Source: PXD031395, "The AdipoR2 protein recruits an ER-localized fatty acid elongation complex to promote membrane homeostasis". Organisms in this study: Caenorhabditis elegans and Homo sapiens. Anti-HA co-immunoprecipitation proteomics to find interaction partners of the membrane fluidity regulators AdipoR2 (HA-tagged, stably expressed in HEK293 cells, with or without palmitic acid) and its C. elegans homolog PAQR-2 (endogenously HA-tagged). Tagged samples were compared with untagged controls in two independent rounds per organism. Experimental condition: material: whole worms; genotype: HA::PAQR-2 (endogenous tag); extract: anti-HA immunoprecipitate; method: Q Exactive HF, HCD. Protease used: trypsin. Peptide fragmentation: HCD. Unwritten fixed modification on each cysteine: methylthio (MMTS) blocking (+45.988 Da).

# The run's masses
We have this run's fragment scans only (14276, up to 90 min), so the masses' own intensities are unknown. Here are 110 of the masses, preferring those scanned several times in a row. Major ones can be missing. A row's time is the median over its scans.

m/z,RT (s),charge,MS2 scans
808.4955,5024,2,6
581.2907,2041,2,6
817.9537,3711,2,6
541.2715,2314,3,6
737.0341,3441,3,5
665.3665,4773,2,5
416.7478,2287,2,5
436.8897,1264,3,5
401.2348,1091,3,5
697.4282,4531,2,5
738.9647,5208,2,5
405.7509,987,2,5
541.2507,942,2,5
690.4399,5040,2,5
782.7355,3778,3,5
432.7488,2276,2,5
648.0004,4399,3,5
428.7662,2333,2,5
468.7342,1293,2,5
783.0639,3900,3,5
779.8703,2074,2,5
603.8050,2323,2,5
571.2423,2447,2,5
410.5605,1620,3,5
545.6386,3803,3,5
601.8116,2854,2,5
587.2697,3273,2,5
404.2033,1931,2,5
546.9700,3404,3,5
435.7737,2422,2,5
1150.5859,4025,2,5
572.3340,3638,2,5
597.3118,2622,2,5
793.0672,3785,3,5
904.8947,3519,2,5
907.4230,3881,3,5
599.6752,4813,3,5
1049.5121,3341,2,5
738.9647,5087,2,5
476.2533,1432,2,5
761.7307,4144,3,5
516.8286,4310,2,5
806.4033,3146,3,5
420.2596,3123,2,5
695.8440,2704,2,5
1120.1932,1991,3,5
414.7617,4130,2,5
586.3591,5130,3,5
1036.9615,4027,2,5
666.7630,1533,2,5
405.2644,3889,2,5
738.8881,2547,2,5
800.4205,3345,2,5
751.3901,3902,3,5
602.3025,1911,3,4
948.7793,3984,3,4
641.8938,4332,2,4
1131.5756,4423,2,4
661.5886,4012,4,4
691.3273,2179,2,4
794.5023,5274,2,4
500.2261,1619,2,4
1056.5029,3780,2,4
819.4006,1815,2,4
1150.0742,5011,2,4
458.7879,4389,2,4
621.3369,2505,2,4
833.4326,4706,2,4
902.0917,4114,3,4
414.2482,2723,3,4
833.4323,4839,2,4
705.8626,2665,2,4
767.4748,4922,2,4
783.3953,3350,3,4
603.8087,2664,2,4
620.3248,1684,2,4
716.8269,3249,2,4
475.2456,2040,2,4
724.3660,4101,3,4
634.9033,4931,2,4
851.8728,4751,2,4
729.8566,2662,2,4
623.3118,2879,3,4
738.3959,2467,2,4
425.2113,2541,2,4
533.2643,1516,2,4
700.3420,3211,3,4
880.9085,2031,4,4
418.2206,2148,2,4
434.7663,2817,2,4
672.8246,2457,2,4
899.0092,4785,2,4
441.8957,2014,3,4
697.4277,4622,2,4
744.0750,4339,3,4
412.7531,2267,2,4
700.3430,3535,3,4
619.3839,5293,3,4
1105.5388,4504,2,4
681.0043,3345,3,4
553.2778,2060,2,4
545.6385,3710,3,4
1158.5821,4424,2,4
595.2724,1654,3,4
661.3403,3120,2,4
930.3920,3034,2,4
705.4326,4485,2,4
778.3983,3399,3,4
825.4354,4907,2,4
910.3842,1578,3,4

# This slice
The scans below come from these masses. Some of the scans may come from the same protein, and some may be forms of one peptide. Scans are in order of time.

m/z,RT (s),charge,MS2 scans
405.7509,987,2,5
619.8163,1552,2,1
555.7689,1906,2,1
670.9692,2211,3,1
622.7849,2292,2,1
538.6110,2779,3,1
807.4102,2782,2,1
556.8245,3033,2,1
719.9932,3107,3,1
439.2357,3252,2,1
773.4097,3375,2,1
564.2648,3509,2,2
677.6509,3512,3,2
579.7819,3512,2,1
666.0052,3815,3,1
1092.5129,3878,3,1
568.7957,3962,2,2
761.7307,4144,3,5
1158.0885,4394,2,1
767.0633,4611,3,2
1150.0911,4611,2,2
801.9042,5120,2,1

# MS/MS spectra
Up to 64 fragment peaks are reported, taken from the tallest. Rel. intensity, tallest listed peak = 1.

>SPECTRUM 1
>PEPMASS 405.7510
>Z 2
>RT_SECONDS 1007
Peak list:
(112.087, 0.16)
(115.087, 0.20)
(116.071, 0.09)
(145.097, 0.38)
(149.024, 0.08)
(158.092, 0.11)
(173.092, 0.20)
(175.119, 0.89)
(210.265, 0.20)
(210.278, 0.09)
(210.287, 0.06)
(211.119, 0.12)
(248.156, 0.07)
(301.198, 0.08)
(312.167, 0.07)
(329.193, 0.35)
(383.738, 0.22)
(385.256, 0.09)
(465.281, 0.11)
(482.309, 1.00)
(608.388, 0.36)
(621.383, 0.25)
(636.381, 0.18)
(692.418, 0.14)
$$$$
Peptide call: TARPPLR (prob. 95%)
What each peak is: [(112.087, "immonium R-NH3"), (145.097, "a2"), (158.092, "y1-NH3"), (173.092, "b2"), (175.119, "y1"), (301.198, "a3"), (312.167, "b3-NH3"), (329.193, "b3"), (385.256, "y3"), (465.281, "y4-NH3"), (482.309, "y4"), (608.388, "a6"), (621.383, "y5-NH3"), (636.381, "b6"), (692.418, "y6-NH3")]

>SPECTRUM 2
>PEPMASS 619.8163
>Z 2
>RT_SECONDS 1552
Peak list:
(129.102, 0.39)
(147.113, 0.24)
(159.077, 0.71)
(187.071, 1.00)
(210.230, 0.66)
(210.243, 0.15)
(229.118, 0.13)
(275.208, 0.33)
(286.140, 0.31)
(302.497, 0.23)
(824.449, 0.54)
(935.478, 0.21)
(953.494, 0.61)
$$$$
Peptide call: DAVEGTYIDKK (prob. 99%)
Source protein: Small ribosomal subunit protein uS17 (rps-11, Q20206, Caenorhabditis elegans)
What each peak is: [(129.102, "y1-H2O"), (147.113, "y1"), (159.077, "a2"), (187.071, "b2"), (229.118, "int VE"), (275.208, "y2"), (286.140, "b3"), (824.449, "y7"), (935.478, "y8-H2O"), (953.494, "y8")]

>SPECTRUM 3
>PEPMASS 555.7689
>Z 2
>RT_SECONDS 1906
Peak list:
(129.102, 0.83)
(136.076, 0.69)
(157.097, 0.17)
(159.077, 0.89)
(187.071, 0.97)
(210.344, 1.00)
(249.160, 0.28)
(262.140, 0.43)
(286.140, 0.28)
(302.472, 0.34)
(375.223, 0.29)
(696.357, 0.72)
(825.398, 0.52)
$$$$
Compared with scan 2, the neutral mass is about 128.09 Da lighter. The peaks in common include scan 2's b2 and b3. Moved by the same mass: scan 2's y7 to 696.357 (y6 here), y8 to 825.398 (y7 here).
Peptide call: DAVEGTYIDK (prob. 99%)
Source protein: Small ribosomal subunit protein uS17 (rps-11, Q20206, Caenorhabditis elegans)
What each peak is: [(129.102, "y1-H2O"), (136.076, "immonium Y"), (159.077, "a2"), (187.071, "b2"), (262.140, "y2"), (286.140, "b3"), (375.223, "y3"), (696.357, "y6"), (825.398, "y7")]

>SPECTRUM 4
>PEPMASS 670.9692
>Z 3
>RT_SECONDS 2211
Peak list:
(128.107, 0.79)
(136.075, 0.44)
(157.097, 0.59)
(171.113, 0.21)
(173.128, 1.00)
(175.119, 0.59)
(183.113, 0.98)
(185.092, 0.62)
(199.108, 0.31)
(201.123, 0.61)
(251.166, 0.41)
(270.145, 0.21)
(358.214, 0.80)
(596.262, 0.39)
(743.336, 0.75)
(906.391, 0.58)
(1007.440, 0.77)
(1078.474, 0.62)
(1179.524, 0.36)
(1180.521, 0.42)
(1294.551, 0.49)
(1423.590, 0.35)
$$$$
Peptide call: none found

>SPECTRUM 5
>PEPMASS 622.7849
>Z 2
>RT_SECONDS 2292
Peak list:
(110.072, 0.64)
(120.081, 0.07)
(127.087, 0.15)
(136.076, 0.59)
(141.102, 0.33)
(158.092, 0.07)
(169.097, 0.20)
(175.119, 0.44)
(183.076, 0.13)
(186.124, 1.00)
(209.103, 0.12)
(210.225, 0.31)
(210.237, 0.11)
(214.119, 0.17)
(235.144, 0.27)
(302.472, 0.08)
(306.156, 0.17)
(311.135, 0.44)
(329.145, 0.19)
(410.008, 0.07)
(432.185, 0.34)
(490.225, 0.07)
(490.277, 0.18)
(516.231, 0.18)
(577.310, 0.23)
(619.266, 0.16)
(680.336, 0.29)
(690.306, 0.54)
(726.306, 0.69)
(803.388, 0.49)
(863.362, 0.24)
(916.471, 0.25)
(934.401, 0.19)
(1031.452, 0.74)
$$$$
Peptide call: NVPAHCSPAFR (prob. 99%)
Source protein: Small ribosomal subunit protein uS17 (rps-11, Q20206, Caenorhabditis elegans)
What each peak is: [(110.072, "immonium H"), (120.081, "immonium F"), (141.102, "int PA-CO"), (158.092, "y1-NH3"), (169.097, "int PA"), (175.119, "y1"), (186.124, "a2"), (209.103, "int AH"), (214.119, "b2"), (306.156, "int PAH"), (432.185, "y7++"), (490.277, "y4"), (516.231, "y9++"), (577.310, "y5"), (726.306, "y6"), (863.362, "y7"), (934.401, "y8"), (1031.452, "y9")]

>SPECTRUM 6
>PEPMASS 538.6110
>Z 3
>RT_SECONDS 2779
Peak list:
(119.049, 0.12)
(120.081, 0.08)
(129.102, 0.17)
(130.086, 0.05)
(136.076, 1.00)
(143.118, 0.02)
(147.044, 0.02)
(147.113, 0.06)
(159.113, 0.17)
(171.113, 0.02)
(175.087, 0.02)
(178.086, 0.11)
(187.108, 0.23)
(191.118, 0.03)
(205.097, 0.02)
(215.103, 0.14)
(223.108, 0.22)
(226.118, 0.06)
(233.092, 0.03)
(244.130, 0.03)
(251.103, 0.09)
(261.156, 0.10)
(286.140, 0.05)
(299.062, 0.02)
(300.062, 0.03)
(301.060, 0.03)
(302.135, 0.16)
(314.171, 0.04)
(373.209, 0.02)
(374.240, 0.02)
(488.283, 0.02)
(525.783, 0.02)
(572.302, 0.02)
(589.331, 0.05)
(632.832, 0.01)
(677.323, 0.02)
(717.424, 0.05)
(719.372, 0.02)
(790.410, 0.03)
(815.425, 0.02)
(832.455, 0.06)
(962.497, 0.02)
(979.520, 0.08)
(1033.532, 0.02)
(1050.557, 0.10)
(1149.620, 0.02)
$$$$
Peptide call: YSVDVAFDKTNINK (prob. 99%)
Source protein: Large ribosomal subunit protein eL27 (rpl-27, P91914, Caenorhabditis elegans)
What each peak is: [(120.081, "immonium F"), (129.102, "y1-H2O"), (130.086, "y1-NH3"), (136.076, "immonium Y"), (143.118, "int VA-CO"), (147.113, "y1"), (159.113, "int SV-CO"), (171.113, "int VA"), (187.108, "int SV"), (215.103, "int VD"), (223.108, "a2"), (233.092, "b2-H2O"), (244.130, "y2-NH3"), (251.103, "b2"), (261.156, "y2"), (286.140, "int DVA"), (302.135, "int SVD"), (314.171, "int VDV"), (374.240, "y3"), (488.283, "y4"), (525.783, "y9++"), (572.302, "y5-NH3"), (589.331, "y5"), (632.832, "y11++"), (717.424, "y6"), (815.425, "y7-NH3"), (832.455, "y7"), (962.497, "y8-NH3"), (979.520, "y8"), (1033.532, "y9-NH3"), (1050.557, "y9"), (1149.620, "y10")]

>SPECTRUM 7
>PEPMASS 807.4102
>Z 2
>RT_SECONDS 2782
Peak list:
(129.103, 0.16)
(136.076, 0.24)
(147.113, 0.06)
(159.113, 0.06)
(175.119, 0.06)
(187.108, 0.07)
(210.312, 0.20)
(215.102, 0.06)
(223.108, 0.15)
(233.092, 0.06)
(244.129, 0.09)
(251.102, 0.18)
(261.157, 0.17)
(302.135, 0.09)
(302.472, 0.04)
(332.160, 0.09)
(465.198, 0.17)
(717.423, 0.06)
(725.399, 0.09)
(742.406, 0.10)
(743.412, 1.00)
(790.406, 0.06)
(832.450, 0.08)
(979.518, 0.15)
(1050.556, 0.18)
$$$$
Same neutral mass as scan 6, at another charge and at about the same time. The peaks in common include scan 6's b2, y1, y2, y6, y7, y8 and y9.
Peptide call: YSVDVAFDKTNINK (prob. 99%)
Source protein: Large ribosomal subunit protein eL27 (rpl-27, P91914, Caenorhabditis elegans)
What each peak is: [(129.103, "y1-H2O"), (136.076, "immonium Y"), (147.113, "y1"), (159.113, "int SV-CO"), (187.108, "int SV"), (215.102, "int VD"), (223.108, "a2"), (233.092, "b2-H2O"), (244.129, "y2-NH3"), (251.102, "b2"), (261.157, "y2"), (302.135, "int SVD"), (332.160, "b3-H2O"), (465.198, "b4"), (717.423, "y6"), (832.450, "y7"), (979.518, "y8"), (1050.556, "y9")]

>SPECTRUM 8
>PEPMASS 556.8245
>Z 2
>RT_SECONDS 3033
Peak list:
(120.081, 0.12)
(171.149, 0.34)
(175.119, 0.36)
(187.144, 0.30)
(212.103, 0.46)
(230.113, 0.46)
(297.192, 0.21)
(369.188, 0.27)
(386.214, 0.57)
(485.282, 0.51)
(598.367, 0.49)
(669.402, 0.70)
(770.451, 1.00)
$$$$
Peptide call: GATLTALVPNR (prob. 99%)
Source protein: K Homology domain-containing protein (vgln-1, Q17832, Caenorhabditis elegans)
What each peak is: [(175.119, "y1"), (212.103, "b3-H2O"), (230.113, "b3"), (369.188, "y3-NH3"), (386.214, "y3"), (485.282, "y4"), (598.367, "y5"), (669.402, "y6"), (770.451, "y7")]

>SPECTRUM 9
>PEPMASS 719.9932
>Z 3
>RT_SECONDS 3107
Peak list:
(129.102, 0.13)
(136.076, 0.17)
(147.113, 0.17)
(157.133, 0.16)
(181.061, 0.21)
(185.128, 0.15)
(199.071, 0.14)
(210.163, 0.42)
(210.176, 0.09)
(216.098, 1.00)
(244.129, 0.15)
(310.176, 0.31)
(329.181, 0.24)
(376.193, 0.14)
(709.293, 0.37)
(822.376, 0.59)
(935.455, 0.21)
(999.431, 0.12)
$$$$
Peptide call: SQLALSGDYSHCANQNIYK (prob. 90%)
Source protein: C-type LECtin (hrg-11.2, Q19853, Caenorhabditis elegans)
What each peak is: [(129.102, "y1-H2O"), (136.076, "immonium Y"), (147.113, "y1"), (157.133, "int LA-CO"), (185.128, "int LA"), (199.071, "b2-NH3"), (216.098, "b2"), (310.176, "y2"), (329.181, "b3"), (999.431, "y8")]

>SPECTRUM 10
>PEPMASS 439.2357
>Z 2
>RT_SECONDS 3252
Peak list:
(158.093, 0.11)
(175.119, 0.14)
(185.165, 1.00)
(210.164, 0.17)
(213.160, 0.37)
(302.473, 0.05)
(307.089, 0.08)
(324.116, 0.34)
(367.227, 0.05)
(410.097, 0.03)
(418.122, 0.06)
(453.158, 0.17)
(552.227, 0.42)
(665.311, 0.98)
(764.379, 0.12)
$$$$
Peptide call: LVIVECR (prob. 99%)
Source protein: Probable sodium/potassium-transporting ATPase subunit beta-3 (nkb-3, Q9XUY5, Caenorhabditis elegans) (or a close relative)
What each peak is: [(158.093, "y1-NH3"), (175.119, "y1"), (185.165, "a2"), (213.160, "b2"), (307.089, "y2-NH3"), (324.116, "y2"), (453.158, "y3"), (552.227, "y4"), (665.311, "y5"), (764.379, "y6")]

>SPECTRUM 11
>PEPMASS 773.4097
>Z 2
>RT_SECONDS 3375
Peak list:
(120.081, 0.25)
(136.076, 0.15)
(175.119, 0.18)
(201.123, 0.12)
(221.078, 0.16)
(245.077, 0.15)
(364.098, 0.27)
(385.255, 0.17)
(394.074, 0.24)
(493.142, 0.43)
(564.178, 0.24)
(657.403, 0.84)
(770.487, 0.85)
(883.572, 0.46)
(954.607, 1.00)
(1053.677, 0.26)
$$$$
Peptide call: VCDEVAIIGSKPLR (prob. 99%)
Source protein: Small ribosomal subunit protein eS17 (rps-17, O01692, Caenorhabditis elegans)
What each peak is: [(175.119, "y1"), (221.078, "a2"), (245.077, "int DE"), (364.098, "b3"), (385.255, "y3"), (394.074, "int CDE"), (493.142, "b4"), (657.403, "y6"), (770.487, "y7"), (883.572, "y8"), (954.607, "y9"), (1053.677, "y10")]

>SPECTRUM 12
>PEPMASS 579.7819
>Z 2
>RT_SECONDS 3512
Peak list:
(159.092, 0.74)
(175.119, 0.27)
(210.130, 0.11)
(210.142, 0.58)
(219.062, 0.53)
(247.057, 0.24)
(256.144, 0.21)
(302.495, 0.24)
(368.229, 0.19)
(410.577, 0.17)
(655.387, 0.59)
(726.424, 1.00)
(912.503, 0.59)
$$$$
Peptide call: CPWAGNVPIR (prob. 90%)
Source protein: Small ribosomal subunit protein uS17 (rps-11, Q20206, Caenorhabditis elegans)
What each peak is: [(159.092, "immonium W"), (175.119, "y1"), (219.062, "a2"), (247.057, "b2"), (368.229, "y3-NH3"), (655.387, "y6"), (726.424, "y7"), (912.503, "y8")]

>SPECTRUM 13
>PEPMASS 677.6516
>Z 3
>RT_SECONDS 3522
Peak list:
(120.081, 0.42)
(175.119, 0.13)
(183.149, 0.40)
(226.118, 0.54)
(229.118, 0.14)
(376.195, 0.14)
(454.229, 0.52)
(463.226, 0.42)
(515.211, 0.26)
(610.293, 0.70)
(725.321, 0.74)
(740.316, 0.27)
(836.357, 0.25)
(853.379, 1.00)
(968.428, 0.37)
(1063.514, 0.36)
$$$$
Peptide call: IGDDNPQIDPIQDFSSNR (prob. 99%)
Source protein: C-type LECtin (hrg-11.2, Q19853, Caenorhabditis elegans)
What each peak is: [(120.081, "immonium F"), (175.119, "y1"), (226.118, "int PQ"), (229.118, "int ID"), (376.195, "y3"), (454.229, "int PQID"), (463.226, "y4"), (515.211, "b5"), (610.293, "y5"), (725.321, "y6"), (740.316, "b7"), (836.357, "y7-NH3"), (853.379, "y7"), (968.428, "b9"), (1063.514, "y9")]

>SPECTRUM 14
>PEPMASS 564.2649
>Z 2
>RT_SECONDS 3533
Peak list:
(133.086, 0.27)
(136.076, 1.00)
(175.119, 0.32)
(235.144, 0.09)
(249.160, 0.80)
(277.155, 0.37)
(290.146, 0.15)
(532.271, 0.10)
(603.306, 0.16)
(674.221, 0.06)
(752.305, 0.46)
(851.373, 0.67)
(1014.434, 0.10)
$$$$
Peptide call: LYVCAIEDR (prob. 99%)
Source protein: Protein arginine N-methyltransferase 1 (prmt-1, Q9U2X0, Caenorhabditis elegans)
What each peak is: [(136.076, "immonium Y"), (175.119, "y1"), (249.160, "a2"), (277.155, "b2"), (290.146, "y2"), (532.271, "y4"), (603.306, "y5"), (752.305, "y6"), (851.373, "y7"), (1014.434, "y8")]

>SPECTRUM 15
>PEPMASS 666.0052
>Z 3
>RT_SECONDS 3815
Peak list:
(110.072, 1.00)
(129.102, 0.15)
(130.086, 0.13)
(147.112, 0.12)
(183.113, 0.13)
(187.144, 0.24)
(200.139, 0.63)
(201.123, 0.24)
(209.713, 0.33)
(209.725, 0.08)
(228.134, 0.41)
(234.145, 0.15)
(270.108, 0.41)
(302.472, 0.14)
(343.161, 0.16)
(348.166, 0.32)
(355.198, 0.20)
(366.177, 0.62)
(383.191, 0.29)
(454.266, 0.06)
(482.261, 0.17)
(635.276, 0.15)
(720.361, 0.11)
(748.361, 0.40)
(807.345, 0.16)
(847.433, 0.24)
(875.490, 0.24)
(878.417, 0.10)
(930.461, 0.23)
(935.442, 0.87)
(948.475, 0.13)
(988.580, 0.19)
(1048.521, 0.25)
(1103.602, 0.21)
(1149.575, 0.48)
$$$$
Peptide call: DIHPGDLVTIGECRPLSK (prob. 99%)
Source protein: Small ribosomal subunit protein uS17 (rps-11, Q20206, Caenorhabditis elegans)
What each peak is: [(110.072, "immonium H"), (129.102, "y1-H2O"), (130.086, "y1-NH3"), (147.112, "y1"), (201.123, "a2"), (234.145, "y2"), (270.108, "int PGD"), (348.166, "b3-H2O"), (366.177, "b3"), (383.191, "int PGDL"), (482.261, "int PGDLV"), (635.276, "b6"), (720.361, "a7"), (748.361, "b7"), (847.433, "b8"), (878.417, "y7"), (930.461, "b9-H2O"), (935.442, "y8"), (948.475, "b9"), (1048.521, "y9"), (1149.575, "y10")]

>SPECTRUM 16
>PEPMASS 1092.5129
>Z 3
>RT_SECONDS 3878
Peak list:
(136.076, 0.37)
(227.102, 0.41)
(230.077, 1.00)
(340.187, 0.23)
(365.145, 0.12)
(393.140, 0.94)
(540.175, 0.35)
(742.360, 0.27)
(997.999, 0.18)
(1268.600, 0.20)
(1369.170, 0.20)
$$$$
Peptide call: DNYM(+15.99)PEISTVDPSQLTSIKVDTDTSDM(+15.99)LK (prob. 60%)
Source protein: Small ribosomal subunit protein eS17 (rps-17, O01692, Caenorhabditis elegans), if the peptide is right
What each peak is: [(136.076, "immonium Y"), (227.102, "int PE"), (230.077, "b2"), (340.187, "int PEI"), (365.145, "a3"), (393.140, "b3"), (540.175, "b4"), (997.999, "y18++"), (1268.600, "y11")]

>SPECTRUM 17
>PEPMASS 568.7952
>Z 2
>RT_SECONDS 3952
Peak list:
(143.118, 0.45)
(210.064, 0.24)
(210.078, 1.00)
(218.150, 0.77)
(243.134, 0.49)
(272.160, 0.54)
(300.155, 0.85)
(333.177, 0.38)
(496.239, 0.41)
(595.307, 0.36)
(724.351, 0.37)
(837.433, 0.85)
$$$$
Peptide call: (+42.01)-SGILEVYDAK (prob. 99%)
Source protein: Probable very-long-chain enoyl-CoA reductase art-1 (art-1, Q9N5Y2, Caenorhabditis elegans)
What each peak is: [(218.150, "y2"), (243.134, "int LE"), (272.160, "a3"), (300.155, "b3"), (333.177, "y3"), (496.239, "y4"), (595.307, "y5"), (724.351, "y6"), (837.433, "y7")]

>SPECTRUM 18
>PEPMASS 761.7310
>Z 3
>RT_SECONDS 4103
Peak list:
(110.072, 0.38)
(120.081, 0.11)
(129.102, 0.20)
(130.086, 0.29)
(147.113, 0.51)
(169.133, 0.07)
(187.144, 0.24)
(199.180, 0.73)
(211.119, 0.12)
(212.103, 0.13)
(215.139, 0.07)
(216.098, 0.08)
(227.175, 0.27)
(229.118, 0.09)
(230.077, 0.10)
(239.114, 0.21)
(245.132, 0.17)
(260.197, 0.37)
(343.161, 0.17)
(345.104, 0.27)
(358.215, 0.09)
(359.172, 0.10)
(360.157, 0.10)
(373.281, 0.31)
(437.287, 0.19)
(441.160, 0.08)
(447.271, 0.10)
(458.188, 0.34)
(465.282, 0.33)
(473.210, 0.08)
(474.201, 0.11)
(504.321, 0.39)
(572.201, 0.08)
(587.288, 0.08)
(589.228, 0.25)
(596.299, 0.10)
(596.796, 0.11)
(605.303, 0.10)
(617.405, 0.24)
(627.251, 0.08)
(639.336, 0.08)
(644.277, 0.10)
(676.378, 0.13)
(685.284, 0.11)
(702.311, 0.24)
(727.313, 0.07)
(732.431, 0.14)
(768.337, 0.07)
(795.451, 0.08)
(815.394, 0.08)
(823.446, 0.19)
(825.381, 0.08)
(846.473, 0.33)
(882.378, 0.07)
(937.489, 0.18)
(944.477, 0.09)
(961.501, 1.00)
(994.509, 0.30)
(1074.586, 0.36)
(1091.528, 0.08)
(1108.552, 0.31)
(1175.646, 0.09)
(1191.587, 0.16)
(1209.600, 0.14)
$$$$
Peptide call: IITHPNFNGNTLDNDIMLIK (prob. 99%)
Source protein: Trypsin (P00761, Sus scrofa), a common contaminant
What each peak is: [(110.072, "immonium H"), (120.081, "immonium F"), (129.102, "y1-H2O"), (130.086, "y1-NH3"), (147.113, "y1"), (187.144, "y3++"), (199.180, "a2"), (211.119, "int TH-CO"), (212.103, "int PN"), (215.139, "int IT"), (216.098, "int NT"), (227.175, "b2"), (229.118, "int LD"), (230.077, "int DN"), (239.114, "int TH"), (245.132, "int IM"), (260.197, "y2"), (343.161, "int LDN"), (345.104, "int DND"), (358.215, "int IML"), (359.172, "int PNF"), (360.157, "int DIM"), (373.281, "y3"), (437.287, "a4"), (447.271, "b4-H2O"), (458.188, "int LDND"), (465.282, "b4"), (474.201, "int NDIM"), (504.321, "y4"), (596.299, "b11-H2O++"), (596.796, "b11-NH3++"), (605.303, "b11++"), (617.405, "y5"), (644.277, "int PNFNGN"), (676.378, "b6"), (732.431, "y6"), (795.451, "a7"), (823.446, "b7"), (825.381, "b15-NH3++"), (846.473, "y7"), (937.489, "b8"), (944.477, "y8-NH3"), (961.501, "y8"), (994.509, "b9"), (1074.586, "y9"), (1091.528, "b10-NH3"), (1108.552, "b10"), (1191.587, "b11-H2O"), (1209.600, "b11")]

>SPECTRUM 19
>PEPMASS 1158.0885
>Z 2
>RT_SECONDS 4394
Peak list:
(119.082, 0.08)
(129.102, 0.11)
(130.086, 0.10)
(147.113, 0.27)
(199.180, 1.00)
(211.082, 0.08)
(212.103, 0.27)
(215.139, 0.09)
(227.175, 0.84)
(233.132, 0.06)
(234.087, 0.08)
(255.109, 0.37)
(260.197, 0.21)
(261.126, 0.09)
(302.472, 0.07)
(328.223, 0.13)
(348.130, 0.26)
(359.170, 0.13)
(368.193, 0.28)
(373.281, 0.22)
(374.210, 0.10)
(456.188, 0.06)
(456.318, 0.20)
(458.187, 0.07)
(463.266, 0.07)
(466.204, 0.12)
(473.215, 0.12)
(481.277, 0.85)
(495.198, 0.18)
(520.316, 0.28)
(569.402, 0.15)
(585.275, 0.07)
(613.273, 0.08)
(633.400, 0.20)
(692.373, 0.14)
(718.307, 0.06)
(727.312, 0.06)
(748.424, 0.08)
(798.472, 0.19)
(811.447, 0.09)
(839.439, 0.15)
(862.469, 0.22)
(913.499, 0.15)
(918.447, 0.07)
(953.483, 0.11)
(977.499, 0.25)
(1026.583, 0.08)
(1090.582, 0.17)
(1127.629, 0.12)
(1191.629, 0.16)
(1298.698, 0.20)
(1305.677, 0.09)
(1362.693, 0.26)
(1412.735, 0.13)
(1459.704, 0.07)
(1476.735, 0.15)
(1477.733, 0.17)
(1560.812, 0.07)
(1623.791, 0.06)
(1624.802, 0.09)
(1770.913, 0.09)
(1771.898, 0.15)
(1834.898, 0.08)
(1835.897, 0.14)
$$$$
Relative to scan 18, this peptide measures about 31.99 Da heavier. The peaks in common include that scan's b2, y1, y2 and y3.
Peptide call: IITH(+15.99)PNFNGNTLDNDIM(+15.99)LIK (prob. 90%)
Source protein: Trypsin (P00761, Sus scrofa), a common contaminant
What each peak is: [(129.102, "y1-H2O"), (130.086, "y1-NH3"), (147.113, "y1"), (199.180, "a2"), (212.103, "int PN"), (215.139, "int IT"), (227.175, "b2"), (233.132, "int IM(+15.99)-CO"), (255.109, "int TH(+15.99)"), (260.197, "y2"), (261.126, "int IM(+15.99)"), (328.223, "b3"), (359.170, "int PNF"), (368.193, "int ITH(+15.99)"), (373.281, "y3"), (374.210, "int IM(+15.99)L"), (456.318, "y4-CH4SO"), (458.187, "int LDND"), (463.266, "b4-H2O"), (466.204, "int TH(+15.99)PN"), (473.215, "int PNFN"), (481.277, "b4"), (520.316, "y4"), (569.402, "y5-CH4SO"), (633.400, "y5"), (692.373, "b6"), (748.424, "y6"), (798.472, "y7-CH4SO"), (811.447, "a7"), (839.439, "b7"), (862.469, "y7"), (913.499, "y8-CH4SO"), (953.483, "b8"), (977.499, "y8"), (1026.583, "y9-CH4SO"), (1090.582, "y9"), (1127.629, "y10-CH4SO"), (1191.629, "y10"), (1298.698, "y12-CH4SO"), (1305.677, "y11"), (1362.693, "y12"), (1412.735, "y13-CH4SO"), (1459.704, "y13-NH3"), (1476.735, "y13"), (1477.733, "y13 isotope"), (1623.791, "y14"), (1624.802, "y14 isotope"), (1770.913, "y16-CH4SO"), (1834.898, "y16"), (1835.897, "y16 isotope")]

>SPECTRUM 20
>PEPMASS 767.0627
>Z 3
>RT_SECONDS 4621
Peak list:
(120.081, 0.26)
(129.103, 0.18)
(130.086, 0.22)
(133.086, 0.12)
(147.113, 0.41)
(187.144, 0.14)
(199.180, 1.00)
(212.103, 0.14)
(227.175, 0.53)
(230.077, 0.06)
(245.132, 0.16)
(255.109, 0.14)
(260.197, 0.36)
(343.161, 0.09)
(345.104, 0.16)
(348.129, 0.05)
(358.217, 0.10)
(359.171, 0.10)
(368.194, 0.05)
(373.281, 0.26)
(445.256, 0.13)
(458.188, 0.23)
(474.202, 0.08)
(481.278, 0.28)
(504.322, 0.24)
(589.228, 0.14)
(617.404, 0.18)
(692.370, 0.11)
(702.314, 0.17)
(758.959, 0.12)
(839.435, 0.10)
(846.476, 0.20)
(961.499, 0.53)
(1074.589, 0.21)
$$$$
Against scan 19, the neutral mass is about 16.00 Da lighter. The peaks in common include scan 19's b2, b4, b6, b7, y1, y2 and y3. Shifted by that mass: that scan's y4 to 504.322, y5 to 617.404, y7 to 846.476, y8 to 961.499, y9 to 1074.589.
Peptide call: IITH(+15.99)PNFNGNTLDNDIMLIK (prob. 65%); or IITHP(+15.99)NFNGNTLDNDIMLIK (prob. 10%)
The site of the modification is ambiguous.
Source protein: Trypsin (P00761, Sus scrofa), a common contaminant, if the peptide is right
What each peak is (best match): [(120.081, "immonium F"), (129.103, "y1-H2O"), (130.086, "y1-NH3"), (147.113, "y1"), (187.144, "y3++"), (199.180, "a2"), (212.103, "int PN"), (227.175, "b2"), (230.077, "int DN"), (245.132, "int IM"), (255.109, "int TH(+15.99)"), (260.197, "y2"), (343.161, "int LDN"), (345.104, "int DND"), (358.217, "int IML"), (359.171, "int PNF"), (368.194, "int ITH(+15.99)"), (373.281, "y3"), (458.188, "int LDND"), (474.202, "int NDIM"), (481.278, "b4"), (504.322, "y4"), (617.404, "y5"), (692.370, "b6"), (839.435, "b7"), (846.476, "y7"), (961.499, "y8"), (1074.589, "y9")]

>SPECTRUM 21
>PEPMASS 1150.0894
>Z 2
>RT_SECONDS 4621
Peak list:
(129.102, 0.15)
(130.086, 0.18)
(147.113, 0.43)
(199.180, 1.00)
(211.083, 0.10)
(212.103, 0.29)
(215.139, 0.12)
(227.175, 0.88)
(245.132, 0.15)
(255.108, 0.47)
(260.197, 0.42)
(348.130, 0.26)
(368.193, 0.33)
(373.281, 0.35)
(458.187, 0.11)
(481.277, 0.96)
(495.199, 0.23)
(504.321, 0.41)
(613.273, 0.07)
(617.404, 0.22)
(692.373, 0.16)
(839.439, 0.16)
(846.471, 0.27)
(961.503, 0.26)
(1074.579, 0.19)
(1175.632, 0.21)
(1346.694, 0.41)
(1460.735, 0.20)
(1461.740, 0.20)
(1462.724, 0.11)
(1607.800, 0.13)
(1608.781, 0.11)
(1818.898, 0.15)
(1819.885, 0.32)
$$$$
Relative to scan 19, the neutral mass is about 16.00 Da lighter. Shared peaks include scan 19's b2, b4, b6, b7, y1, y2 and y3. Shifted by that mass: that scan's y4 to 504.321, y5 to 617.404, y7 to 846.471, y8 to 961.503, y9 to 1074.579.
Peptide call: IITH(+15.99)PNFNGNTLDNDIMLIK (prob. 75%)
Source protein: Trypsin (P00761, Sus scrofa), a common contaminant, if the peptide is right
What each peak is: [(129.102, "y1-H2O"), (130.086, "y1-NH3"), (147.113, "y1"), (199.180, "a2"), (212.103, "int PN"), (215.139, "int IT"), (227.175, "b2"), (245.132, "int IM"), (255.108, "int TH(+15.99)"), (260.197, "y2"), (368.193, "int ITH(+15.99)"), (373.281, "y3"), (458.187, "int LDND"), (481.277, "b4"), (504.321, "y4"), (617.404, "y5"), (692.373, "b6"), (839.439, "b7"), (846.471, "y7"), (961.503, "y8"), (1074.579, "y9"), (1175.632, "y10"), (1346.694, "y12"), (1460.735, "y13"), (1461.740, "y13 isotope"), (1607.800, "y14"), (1818.898, "y16")]

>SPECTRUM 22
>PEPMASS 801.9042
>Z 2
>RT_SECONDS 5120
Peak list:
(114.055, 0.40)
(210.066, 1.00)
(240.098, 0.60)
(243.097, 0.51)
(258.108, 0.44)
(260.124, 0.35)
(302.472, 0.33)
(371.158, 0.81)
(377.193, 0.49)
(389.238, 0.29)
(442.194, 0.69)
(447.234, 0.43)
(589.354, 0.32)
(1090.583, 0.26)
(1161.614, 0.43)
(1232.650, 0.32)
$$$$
Peptide call: (+42.01)-AEQAAEQMLTVLEK (prob. 99%)
Source protein: Importin N-terminal domain-containing protein (imb-1, Q9BIB8, Caenorhabditis elegans)
What each peak is: [(114.055, "b1"), (240.098, "int EQ-H2O"), (243.097, "b2"), (258.108, "int EQ"), (371.158, "b3"), (389.238, "y3"), (442.194, "b4"), (589.354, "y5"), (1090.583, "y9"), (1161.614, "y10"), (1232.650, "y11")]

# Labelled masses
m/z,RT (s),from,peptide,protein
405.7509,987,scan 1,TARPPLR,-
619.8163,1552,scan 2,DAVEGTYIDKK,rps-11
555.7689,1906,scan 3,DAVEGTYIDK,rps-11
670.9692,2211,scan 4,unlabelled,-
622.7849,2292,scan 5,NVPAHCSPAFR,rps-11
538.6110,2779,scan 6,YSVDVAFDKTNINK,rpl-27
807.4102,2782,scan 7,YSVDVAFDKTNINK,rpl-27
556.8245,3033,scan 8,GATLTALVPNR,vgln-1
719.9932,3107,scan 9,SQLALSGDYSHCANQNIYK,hrg-11.2
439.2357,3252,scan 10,LVIVECR,nkb-3 (or a close relative)
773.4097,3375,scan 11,VCDEVAIIGSKPLR,rps-17
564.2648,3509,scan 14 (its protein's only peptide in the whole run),LYVCAIEDR,prmt-1 (rests on one peptide)
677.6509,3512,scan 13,IGDDNPQIDPIQDFSSNR,hrg-11.2
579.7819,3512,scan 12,CPWAGNVPIR,rps-11
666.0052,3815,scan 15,DIHPGDLVTIGECRPLSK,rps-11
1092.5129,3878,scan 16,DNYM(+15.99)PEISTVDPSQLTSIKVDTDTSDM(+15.99)LK (uncertain),"rps-17, if the peptide is right"
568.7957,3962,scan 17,(+42.01)-SGILEVYDAK,art-1
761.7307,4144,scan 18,IITHPNFNGNTLDNDIMLIK,"Trypsin (P00761) of Sus scrofa, a contaminant"
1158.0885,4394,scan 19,IITH(+15.99)PNFNGNTLDNDIM(+15.99)LIK,"Trypsin (P00761) of Sus scrofa, a contaminant"
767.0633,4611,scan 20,IITH(+15.99)PNFNGNTLDNDIMLIK (uncertain),"Trypsin (P00761) of Sus scrofa, a contaminant, if the peptide is right"
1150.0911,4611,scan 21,IITH(+15.99)PNFNGNTLDNDIMLIK (uncertain),"Trypsin (P00761) of Sus scrofa, a contaminant, if the peptide is right"
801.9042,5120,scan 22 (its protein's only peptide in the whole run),(+42.01)-AEQAAEQMLTVLEK,imb-1 (rests on one peptide)

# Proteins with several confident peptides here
- Scans 2, 3, 5, 12 and 15: 5 peptides of Small ribosomal subunit protein uS17 (rps-11, Q20206, Caenorhabditis elegans). These scans cover residues 46-66 and 105-133 of its 155 residues.
- Scans 9 and 13: 2 peptides of C-type LECtin (hrg-11.2, Q19853, Caenorhabditis elegans). These scans cover residues 611-629 and 1372-1389 of its 2229 residues.